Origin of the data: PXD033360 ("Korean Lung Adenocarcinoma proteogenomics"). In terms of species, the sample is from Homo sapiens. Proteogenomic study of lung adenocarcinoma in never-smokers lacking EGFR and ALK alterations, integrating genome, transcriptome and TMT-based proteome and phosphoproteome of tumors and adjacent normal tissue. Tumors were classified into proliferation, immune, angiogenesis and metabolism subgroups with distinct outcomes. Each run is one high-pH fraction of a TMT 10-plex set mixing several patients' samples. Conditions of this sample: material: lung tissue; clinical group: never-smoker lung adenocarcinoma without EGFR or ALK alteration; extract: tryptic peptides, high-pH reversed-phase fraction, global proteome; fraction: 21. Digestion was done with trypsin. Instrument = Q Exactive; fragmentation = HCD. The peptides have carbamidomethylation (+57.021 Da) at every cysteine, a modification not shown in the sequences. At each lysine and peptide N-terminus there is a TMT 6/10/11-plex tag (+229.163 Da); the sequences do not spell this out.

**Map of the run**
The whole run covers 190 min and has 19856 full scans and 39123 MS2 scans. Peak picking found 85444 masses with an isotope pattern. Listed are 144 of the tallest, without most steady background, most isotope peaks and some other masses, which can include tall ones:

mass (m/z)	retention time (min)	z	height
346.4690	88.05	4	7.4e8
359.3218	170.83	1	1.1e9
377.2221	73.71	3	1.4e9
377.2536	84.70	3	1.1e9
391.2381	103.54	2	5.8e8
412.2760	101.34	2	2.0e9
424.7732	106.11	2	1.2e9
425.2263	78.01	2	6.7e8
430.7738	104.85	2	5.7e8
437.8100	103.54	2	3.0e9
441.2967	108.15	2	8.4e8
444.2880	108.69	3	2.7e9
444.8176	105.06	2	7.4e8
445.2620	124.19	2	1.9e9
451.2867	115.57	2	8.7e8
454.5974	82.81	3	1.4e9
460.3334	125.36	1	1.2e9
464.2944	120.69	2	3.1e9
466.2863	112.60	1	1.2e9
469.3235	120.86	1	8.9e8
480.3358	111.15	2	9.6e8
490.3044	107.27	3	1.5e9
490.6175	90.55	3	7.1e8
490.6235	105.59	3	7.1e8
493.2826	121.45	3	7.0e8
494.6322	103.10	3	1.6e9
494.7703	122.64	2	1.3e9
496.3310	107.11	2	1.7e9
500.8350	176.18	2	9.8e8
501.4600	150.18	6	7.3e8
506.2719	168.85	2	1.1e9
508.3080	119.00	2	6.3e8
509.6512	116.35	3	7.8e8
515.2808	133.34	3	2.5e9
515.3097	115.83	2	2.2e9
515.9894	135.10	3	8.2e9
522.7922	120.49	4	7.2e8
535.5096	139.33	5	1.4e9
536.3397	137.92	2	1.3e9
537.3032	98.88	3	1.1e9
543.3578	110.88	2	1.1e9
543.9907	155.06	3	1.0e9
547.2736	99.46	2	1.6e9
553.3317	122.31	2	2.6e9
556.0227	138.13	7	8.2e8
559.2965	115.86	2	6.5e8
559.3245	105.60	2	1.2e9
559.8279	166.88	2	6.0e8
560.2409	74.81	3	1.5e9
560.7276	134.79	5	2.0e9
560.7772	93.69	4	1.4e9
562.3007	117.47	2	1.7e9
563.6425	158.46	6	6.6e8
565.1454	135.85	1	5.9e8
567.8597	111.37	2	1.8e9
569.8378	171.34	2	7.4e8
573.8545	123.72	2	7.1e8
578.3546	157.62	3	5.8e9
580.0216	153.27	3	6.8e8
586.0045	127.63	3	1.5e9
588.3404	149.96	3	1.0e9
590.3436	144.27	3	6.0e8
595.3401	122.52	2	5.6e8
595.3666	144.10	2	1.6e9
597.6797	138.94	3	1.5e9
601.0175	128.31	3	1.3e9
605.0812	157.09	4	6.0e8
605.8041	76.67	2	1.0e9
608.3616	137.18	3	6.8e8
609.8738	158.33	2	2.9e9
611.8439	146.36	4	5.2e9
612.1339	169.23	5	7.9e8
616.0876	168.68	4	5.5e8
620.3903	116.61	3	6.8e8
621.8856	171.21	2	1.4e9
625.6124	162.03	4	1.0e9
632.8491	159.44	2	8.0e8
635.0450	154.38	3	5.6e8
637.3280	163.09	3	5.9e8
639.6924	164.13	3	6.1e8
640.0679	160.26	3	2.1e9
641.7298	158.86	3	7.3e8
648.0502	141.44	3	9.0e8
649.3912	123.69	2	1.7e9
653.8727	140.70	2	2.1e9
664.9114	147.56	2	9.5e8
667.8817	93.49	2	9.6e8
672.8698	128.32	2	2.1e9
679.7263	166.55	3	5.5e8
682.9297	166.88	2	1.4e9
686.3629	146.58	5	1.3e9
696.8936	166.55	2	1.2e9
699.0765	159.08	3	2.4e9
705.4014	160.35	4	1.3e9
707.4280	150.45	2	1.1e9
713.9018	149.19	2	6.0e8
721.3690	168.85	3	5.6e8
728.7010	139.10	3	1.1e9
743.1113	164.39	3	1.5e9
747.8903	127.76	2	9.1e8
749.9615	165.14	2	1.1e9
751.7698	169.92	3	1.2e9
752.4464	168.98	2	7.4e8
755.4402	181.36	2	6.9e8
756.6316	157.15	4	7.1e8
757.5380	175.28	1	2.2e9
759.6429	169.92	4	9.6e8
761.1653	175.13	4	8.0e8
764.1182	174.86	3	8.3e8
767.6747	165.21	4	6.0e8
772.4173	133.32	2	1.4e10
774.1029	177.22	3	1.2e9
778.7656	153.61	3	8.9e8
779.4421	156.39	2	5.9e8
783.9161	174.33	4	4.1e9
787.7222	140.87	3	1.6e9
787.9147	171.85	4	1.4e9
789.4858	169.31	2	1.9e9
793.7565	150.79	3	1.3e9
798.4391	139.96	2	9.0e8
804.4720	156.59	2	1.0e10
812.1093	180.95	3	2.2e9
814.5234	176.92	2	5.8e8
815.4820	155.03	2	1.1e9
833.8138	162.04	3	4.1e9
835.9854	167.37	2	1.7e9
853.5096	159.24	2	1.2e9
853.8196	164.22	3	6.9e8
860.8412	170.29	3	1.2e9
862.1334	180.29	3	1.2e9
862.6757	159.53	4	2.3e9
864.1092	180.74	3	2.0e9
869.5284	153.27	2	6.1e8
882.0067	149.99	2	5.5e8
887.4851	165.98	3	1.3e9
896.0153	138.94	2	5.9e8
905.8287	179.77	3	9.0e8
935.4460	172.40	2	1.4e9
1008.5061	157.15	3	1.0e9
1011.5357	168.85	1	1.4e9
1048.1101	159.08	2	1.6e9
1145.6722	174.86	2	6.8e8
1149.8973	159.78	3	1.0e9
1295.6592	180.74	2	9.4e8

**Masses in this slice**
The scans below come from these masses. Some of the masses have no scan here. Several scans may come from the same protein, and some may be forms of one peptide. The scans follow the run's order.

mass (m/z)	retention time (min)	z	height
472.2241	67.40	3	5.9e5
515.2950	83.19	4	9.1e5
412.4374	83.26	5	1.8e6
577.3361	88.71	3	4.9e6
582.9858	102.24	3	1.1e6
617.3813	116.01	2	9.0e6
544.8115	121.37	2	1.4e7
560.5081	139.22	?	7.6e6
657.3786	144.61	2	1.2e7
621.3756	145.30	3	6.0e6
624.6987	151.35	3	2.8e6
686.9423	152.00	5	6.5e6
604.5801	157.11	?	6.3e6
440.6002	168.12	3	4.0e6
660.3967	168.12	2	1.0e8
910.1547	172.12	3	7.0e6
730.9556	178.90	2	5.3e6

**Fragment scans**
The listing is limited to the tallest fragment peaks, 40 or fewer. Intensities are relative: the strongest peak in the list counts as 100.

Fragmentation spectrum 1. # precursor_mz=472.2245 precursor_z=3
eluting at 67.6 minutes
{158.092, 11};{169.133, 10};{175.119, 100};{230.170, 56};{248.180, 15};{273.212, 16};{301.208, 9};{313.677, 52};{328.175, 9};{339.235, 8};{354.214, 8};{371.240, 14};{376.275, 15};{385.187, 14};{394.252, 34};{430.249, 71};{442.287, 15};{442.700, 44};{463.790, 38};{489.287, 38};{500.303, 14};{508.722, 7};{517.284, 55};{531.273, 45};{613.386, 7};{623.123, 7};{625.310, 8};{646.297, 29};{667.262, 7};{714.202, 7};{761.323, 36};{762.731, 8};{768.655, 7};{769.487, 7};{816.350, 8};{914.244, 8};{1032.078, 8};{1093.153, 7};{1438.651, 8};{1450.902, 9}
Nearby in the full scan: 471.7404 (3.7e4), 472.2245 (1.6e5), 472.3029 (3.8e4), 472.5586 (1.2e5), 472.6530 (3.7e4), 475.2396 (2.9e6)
Fragment matches: {"y1 +R": 175.12, "y3 +PV": 371.24, "y4 +C": 531.27, "y5 +D": 646.30, "y6 +N[Deamidated]": 761.32, "b1 +A": 301.21, "b2 +E": 430.25, "b3 +S": 517.28, "b5^2 +HN[Deamidated]": 385.19, "b6^2 +D": 442.70, "y1-NH3": 158.09, "y3-NH3": 354.21, "a1": 273.21, "a3": 489.29, "tag ion": 230.17}
Leading candidate: AESHN[Deamidated]DCPVR
ID confidence: very high
Source protein: Uridine phosphorylase 1 (UPP1, Q16831)

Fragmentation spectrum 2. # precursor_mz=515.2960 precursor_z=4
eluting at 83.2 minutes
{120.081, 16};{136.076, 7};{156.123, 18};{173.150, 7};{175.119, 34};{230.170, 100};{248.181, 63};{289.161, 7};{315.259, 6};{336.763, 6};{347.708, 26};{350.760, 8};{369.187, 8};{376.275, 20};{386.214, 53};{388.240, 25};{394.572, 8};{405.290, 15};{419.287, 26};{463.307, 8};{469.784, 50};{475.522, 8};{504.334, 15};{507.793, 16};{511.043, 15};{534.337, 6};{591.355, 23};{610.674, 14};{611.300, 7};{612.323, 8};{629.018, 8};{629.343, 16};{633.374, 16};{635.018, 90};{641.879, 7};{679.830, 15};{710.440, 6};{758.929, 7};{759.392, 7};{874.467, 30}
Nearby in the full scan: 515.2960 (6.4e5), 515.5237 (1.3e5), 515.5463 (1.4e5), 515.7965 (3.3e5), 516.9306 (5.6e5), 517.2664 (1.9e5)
Fragment matches: {"y1 +R": 175.12, "y3 +GG": 289.16, "y4 +P": 386.21, "y6 +SR": 629.34, "y11^2": 611.30, "y12^2 +H": 679.83, "b2^2 +LK": 350.76, "b3^2 +H": 419.29, "b5^2 +TE": 534.34, "b6^2 +N": 591.36, "b6^3": 394.57, "b7^2 +T": 641.88, "b9^2 +FS": 758.93, "y4-NH3": 369.19, "y6-NH3": 612.32, "y7-NH3": 759.39, "a1": 315.26, "precursor-NH3^4": 511.04, "immonium F": 120.08, "tag ion": 230.17}
Leading candidate: LKHTENTFSRPGGR
ID confidence: very high
Source protein: Caldesmon (CALD1, Q05682)

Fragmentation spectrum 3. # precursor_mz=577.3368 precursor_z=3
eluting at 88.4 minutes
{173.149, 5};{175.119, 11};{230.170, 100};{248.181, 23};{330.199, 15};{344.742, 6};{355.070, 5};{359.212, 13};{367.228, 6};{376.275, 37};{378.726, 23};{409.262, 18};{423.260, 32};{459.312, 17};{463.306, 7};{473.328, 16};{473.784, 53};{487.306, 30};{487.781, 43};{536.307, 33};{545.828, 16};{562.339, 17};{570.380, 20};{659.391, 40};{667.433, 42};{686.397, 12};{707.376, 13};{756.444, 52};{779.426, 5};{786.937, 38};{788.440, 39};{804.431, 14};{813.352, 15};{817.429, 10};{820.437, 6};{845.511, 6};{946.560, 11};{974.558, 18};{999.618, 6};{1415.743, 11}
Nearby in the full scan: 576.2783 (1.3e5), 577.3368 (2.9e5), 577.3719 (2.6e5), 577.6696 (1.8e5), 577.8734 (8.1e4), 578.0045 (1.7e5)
Fragment matches: {"y1 +K": 376.28, "y3 +GE": 562.34, "y4 +P": 659.39, "y4^2": 330.20, "y5 +P": 756.44, "y5^2": 378.73, "y8^2 +KEE": 686.40, "b1 +E": 359.21, "b3 +KE": 845.51, "b3^2": 423.26, "b4 +E": 974.56, "b4^2": 487.78, "b5^2 +P": 536.31, "y2-H2O": 487.31, "a4": 946.56, "tag ion": 230.17}
Leading candidate: EKEEPPGEK
ID confidence: very high
Source protein: Mitochondrial inner membrane m-AAA protease component AFG3L2 (AFG3L2, Q9Y4W6)

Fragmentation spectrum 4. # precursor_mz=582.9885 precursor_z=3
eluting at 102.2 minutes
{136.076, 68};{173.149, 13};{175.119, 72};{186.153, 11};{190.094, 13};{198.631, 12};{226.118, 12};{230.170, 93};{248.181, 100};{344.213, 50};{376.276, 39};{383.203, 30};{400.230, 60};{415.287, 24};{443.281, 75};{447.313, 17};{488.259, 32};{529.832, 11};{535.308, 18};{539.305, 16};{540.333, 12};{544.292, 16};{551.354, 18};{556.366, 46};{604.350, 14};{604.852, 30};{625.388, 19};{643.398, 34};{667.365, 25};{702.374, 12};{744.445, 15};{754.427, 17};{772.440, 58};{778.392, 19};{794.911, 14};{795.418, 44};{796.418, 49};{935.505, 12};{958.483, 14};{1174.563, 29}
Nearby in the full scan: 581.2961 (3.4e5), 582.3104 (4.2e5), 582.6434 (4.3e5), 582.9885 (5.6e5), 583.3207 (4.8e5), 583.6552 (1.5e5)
Fragment matches: {"y1 +R": 175.12, "y3 +PQ": 400.23, "y7^2": 488.26, "y11^2": 702.37, "b1 +N": 344.21, "b2 +V": 443.28, "b3 +L": 556.37, "b4 +S": 643.40, "b5 +E": 772.44, "b6 +Y": 935.51, "y3-NH3": 383.20, "y4-NH3": 539.31, "y5-NH3": 667.37, "y6-NH3": 795.42, "y7-NH3": 958.48, "y9-NH3": 1174.56, "b4-H2O": 625.39, "b5-H2O": 754.43, "a2": 415.29, "a5": 744.45, "PQ internal": 226.12, "immonium Y": 136.08, "tag ion": 230.17}
Leading candidate: NVLSEYQQRPQR
ID confidence: very high
Source protein: Uridine phosphorylase 1 (UPP1, Q16831)

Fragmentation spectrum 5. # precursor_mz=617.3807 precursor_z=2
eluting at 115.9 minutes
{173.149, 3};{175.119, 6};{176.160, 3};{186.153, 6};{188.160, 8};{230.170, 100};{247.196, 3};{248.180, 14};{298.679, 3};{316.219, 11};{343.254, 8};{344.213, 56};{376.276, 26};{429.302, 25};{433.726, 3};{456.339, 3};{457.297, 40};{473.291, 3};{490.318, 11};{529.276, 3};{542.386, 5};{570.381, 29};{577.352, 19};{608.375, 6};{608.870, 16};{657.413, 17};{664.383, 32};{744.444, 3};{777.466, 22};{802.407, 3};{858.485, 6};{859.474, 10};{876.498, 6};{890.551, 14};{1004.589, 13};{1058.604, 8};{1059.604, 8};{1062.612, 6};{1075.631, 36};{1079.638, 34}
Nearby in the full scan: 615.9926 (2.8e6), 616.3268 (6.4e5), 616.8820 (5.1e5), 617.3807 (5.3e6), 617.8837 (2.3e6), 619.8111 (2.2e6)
Fragment matches: {"y1 +K": 376.28, "y2 +N": 490.32, "y3 +S": 577.35, "y4 +S": 664.38, "y5 +L": 777.47, "y6 +L": 890.55, "b1 +N": 344.21, "b2 +L": 457.30, "b3 +L": 570.38, "b4 +S": 657.41, "b5 +S": 744.44, "b6 +N": 858.49, "y2-NH3": 473.29, "a1": 316.22, "a2": 429.30, "a3": 542.39, "precursor-H2O^2": 608.38, "precursor-NH3^2": 608.87, "tag ion": 230.17}
Leading candidate: NLLSSNK
ID confidence: very high
Source protein: AP-2 complex subunit alpha-1 (AP2A1, O95782)

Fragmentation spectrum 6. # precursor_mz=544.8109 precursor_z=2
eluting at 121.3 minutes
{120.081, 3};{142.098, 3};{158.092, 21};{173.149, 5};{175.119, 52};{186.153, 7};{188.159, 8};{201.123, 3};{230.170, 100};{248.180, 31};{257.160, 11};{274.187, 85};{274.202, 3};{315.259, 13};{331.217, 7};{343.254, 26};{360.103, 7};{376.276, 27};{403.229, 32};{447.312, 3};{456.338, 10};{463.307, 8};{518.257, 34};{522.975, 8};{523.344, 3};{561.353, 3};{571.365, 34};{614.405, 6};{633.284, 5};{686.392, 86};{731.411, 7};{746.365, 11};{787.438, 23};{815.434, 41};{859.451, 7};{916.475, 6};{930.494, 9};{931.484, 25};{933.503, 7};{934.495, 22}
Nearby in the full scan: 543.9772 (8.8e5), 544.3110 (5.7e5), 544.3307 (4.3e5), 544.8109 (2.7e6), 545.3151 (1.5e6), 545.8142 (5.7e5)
Fragment matches: {"y1 +R": 175.12, "y2 +V": 274.19, "y3 +E": 403.23, "y4 +D": 518.26, "y5 +D": 633.28, "y6 +I": 746.37, "b1 +L": 343.25, "b2 +I": 456.34, "b3 +D": 571.37, "b4 +D": 686.39, "b5 +E": 815.43, "y1-NH3": 158.09, "y2-NH3": 257.16, "a1": 315.26, "a5": 787.44, "DDE internal": 360.10, "tag ion": 230.17}
Leading candidate: LIDDEVR
ID confidence: very high
Source protein: Mitochondrial inner membrane m-AAA protease component AFG3L2 (AFG3L2, Q9Y4W6)

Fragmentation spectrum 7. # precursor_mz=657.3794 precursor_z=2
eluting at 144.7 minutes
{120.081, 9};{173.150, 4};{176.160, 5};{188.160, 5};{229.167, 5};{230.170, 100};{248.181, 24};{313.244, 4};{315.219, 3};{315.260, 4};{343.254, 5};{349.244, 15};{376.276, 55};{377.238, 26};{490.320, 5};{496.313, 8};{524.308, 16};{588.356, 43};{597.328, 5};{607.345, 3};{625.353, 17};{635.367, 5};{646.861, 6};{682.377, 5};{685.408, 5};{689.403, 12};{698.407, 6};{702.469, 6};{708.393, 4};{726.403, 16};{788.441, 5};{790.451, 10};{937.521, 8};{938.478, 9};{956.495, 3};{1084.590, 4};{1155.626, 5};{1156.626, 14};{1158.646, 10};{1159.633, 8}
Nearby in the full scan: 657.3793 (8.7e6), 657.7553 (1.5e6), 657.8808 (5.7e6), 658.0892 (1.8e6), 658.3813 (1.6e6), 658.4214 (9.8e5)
Fragment matches: {"y1 +K": 376.28, "y3 +PD": 588.36, "y4 +T": 689.40, "y5 +T": 790.45, "y6 +F": 937.52, "b1 +F": 377.24, "b2 +F": 524.31, "b3 +T": 625.35, "b4 +T": 726.40, "b6 +PD": 938.48, "b3-H2O": 607.35, "b4-H2O": 708.39, "a1": 349.24, "a2": 496.31, "a4": 698.41, "immonium F": 120.08, "tag ion": 230.17}
Leading candidate: FFTTPDK
ID confidence: very high
Source protein: Fibroleukin (FGL2, Q14314)

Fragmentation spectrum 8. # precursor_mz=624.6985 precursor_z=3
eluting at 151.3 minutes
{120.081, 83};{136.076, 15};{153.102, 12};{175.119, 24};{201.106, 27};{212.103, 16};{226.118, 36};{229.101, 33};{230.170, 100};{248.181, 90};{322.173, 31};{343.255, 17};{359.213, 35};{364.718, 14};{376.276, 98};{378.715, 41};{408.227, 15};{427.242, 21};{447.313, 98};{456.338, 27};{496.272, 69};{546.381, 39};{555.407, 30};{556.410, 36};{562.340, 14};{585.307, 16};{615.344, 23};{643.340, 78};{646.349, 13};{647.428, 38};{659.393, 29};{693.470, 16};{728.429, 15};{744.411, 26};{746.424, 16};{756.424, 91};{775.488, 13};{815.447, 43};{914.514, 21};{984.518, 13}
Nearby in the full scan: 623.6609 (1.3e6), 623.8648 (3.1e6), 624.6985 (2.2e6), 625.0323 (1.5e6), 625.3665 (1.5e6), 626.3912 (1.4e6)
Fragment matches: {"y1 +K": 376.28, "y2 +A": 447.31, "y3 +V": 546.38, "y4 +T": 647.43, "y5 +Q": 775.49, "b1 +E": 359.21, "b2 +H": 496.27, "b3 +F": 643.34, "b3^2": 322.17, "b4 +L": 756.42, "b4^2": 378.72, "b5^2 +P": 427.24, "b6 +M": 984.52, "a3": 615.34, "a4": 728.43, "PM-CO internal": 201.11, "PM internal": 229.10, "immonium F": 120.08, "tag ion": 230.17}
Leading candidate: EHFLPMLQTVAK
ID confidence: very high
Source protein: Myosin light polypeptide 6 (MYL6, P60660)

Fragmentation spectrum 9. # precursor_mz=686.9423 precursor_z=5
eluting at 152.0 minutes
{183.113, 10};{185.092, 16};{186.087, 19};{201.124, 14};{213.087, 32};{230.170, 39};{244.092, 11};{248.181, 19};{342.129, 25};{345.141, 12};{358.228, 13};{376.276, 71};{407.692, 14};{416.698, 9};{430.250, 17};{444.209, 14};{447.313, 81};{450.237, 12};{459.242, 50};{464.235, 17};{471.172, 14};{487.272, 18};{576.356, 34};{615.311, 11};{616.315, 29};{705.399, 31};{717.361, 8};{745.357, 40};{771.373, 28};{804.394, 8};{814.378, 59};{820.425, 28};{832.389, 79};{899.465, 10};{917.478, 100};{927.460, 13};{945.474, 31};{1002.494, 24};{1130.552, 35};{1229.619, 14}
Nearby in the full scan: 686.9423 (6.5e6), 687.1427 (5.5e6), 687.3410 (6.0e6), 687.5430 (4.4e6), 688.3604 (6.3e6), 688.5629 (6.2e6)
Fragment matches: {"y1 +K": 376.28, "y2 +A": 447.31, "y3 +E": 576.36, "y4 +E": 705.40, "y5 +D": 820.43, "y6 +P": 917.48, "y6^2": 459.24, "b1 +Q": 358.23, "b2 +E": 487.27, "b3 +E": 616.32, "b4 +E": 745.36, "b5 +S": 832.39, "b6 +L": 945.47, "b7 +G": 1002.49, "b8 +Q": 1130.55, "b9 +V": 1229.62, "y6-H2O": 899.47, "y6-H2O^2": 450.24, "b5-H2O": 814.38, "b6-H2O": 927.46, "a4": 717.36, "a5": 804.39, "SL-H2O internal": 183.11, "PD-CO internal": 185.09, "GQ internal": 186.09, "SL internal": 201.12, "PD internal": 213.09, "DQ internal": 244.09, "PDE internal": 342.13, "TDQ internal": 345.14, "QVTD internal": 444.21, "PDEE internal": 471.17, "tag ion": 230.17}
Leading candidate: QEEESLGQVTDQVEVNAQNSVPDEEAK
ID confidence: very high
Source protein: Caldesmon (CALD1, Q05682)

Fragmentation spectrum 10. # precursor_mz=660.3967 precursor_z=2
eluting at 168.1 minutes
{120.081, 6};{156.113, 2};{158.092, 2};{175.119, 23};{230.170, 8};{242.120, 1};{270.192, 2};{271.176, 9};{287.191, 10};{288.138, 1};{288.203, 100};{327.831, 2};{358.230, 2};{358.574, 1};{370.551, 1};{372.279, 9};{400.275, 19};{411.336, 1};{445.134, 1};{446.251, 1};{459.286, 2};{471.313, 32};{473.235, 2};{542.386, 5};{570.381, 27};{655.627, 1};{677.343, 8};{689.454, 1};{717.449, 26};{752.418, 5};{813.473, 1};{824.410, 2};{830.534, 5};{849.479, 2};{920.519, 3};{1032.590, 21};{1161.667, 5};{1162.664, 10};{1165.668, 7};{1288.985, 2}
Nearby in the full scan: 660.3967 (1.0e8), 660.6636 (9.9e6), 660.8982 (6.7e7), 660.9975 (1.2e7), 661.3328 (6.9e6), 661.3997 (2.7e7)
Fragment matches: {"y1 +R": 175.12, "y2 +I": 288.20, "y7": 849.48, "y8 +A": 920.52, "b1 +G": 287.19, "b2 +L": 400.28, "b3 +A": 471.31, "b4 +V": 570.38, "b5 +F": 717.45, "b6 +I": 830.53, "b8 +SD": 1032.59, "y1-NH3": 158.09, "y2-H2O": 270.19, "y2-NH3": 271.18, "y4-NH3": 473.24, "a2": 372.28, "a4": 542.39, "a5": 689.45, "immonium F": 120.08, "tag ion": 230.17}
Leading candidate: GLAVFISDIR
ID confidence: very high
Source protein: AP-2 complex subunit alpha-1 (AP2A1, O95782) (or a close relative)

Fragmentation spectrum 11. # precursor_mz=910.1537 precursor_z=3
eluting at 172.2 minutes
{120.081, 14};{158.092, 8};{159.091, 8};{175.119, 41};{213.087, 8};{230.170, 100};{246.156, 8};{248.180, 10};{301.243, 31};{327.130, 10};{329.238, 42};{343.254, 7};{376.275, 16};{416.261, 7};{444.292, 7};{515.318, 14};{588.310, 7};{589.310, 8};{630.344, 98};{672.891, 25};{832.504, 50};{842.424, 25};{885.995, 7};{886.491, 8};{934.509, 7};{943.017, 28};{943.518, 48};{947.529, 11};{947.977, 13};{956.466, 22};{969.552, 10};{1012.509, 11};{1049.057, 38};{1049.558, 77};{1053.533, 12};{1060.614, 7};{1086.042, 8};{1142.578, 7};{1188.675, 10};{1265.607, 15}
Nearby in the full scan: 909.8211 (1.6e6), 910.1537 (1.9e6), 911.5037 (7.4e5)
Fragment matches: {"y1 +R": 175.12, "y2 +A": 246.16, "y4 +VV": 444.29, "y7 +QFL": 832.50, "y8 +D": 947.53, "y9 +I": 1060.61, "y10 +Q": 1188.68, "y11^2 +R": 672.89, "y15^2": 886.00, "y16^2 +N": 943.02, "y18^2 +PD": 1049.06, "b1 +V": 329.24, "b2 +W": 515.32, "b3 +D": 630.34, "b5 +PD": 842.42, "b6 +N": 956.47, "b14^2": 947.98, "y1-NH3": 158.09, "y16-NH3^2": 934.51, "a1": 301.24, "DP internal": 213.09, "PDN internal": 327.13, "immonium F": 120.08, "immonium W": 159.09, "tag ion": 230.17, "y15^2 M+1": 886.49, "y16^2 M+1": 943.52, "y18^2 M+1": 1049.56}
Leading candidate: VWDPDNPLTDRQIDQFLVVAR at M+2
ID confidence: very high
Source protein: Metastasis-associated protein MTA2 (MTA2, O94776)

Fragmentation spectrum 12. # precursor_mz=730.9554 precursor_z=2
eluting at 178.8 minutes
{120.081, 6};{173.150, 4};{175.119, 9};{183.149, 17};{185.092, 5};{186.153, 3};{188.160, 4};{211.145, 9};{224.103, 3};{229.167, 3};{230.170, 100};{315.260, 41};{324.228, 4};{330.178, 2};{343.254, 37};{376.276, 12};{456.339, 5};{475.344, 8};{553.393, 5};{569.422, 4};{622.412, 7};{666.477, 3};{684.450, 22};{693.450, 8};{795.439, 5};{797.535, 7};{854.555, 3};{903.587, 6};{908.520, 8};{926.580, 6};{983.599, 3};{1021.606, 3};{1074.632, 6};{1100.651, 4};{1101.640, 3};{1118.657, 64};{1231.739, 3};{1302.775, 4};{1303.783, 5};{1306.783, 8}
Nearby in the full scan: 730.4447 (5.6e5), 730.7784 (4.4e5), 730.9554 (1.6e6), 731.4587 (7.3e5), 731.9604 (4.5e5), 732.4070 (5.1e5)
Fragment matches: {"y1 +R": 175.12, "y7": 795.44, "y8 +L": 908.52, "y9 +I": 1021.61, "y10 +P": 1118.66, "b1 +I": 343.25, "b3 +PI": 553.39, "b4 +L": 666.48, "b6 +ST": 854.56, "y3-NH3": 330.18, "y10-H2O": 1100.65, "y10-NH3": 1101.64, "a1": 315.26, "PI-CO internal": 183.15, "PI internal": 211.15, "PIL internal": 324.23, "immonium F": 120.08, "tag ion": 230.17}
Leading candidate: IPILSTFLTAR
ID confidence: very high
Source protein: Neurochondrin (NCDN, Q9UBB6)

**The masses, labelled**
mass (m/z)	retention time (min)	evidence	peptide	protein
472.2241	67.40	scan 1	AESHN[Deamidated]DCPVR	UPP1
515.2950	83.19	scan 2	LKHTENTFSRPGGR	CALD1
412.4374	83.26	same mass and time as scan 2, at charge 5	LKHTENTFSRPGGR	CALD1
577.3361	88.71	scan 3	EKEEPPGEK	AFG3L2
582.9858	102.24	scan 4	NVLSEYQQRPQR	UPP1
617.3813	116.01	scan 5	NLLSSNK	AP2A1
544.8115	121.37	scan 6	LIDDEVR	AFG3L2
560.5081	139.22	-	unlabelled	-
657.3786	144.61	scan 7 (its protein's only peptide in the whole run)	FFTTPDK	FGL2 (rests on one peptide)
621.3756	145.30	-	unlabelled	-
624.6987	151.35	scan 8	EHFLPMLQTVAK	MYL6
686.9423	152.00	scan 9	QEEESLGQVTDQVEVNAQNSVPDEEAK	CALD1
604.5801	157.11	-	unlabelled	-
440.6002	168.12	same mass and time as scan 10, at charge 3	GLAVFISDIR	AP2A1 (or a close relative)
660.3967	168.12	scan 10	GLAVFISDIR	AP2A1 (or a close relative)
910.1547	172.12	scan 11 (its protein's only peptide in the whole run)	VWDPDNPLTDRQIDQFLVVAR at M+2	MTA2 (rests on one peptide)
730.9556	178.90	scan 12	IPILSTFLTAR	NCDN

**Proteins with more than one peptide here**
- Scans 1 and 4: 2 peptides of Uridine phosphorylase 1 (UPP1, Q16831). These scans cover residues 11-20 and 286-297 of its 310 residues.
- Scans 2 and 9: 2 peptides of Caldesmon (CALD1, Q05682). These scans cover residues 54-80 and 503-516 of its 793 residues.
- Scans 3 and 6: 2 peptides of Mitochondrial inner membrane m-AAA protease component AFG3L2 (AFG3L2, Q9Y4W6). These scans cover residues 696-702 and 786-794 of its 797 residues.
- Scans 5 and 10: 2 peptides of AP-2 complex subunit alpha-1 (AP2A1, O95782). These scans cover residues 12-21 and 81-87 of its 977 residues. 1 of the peptides could also come from a close relative.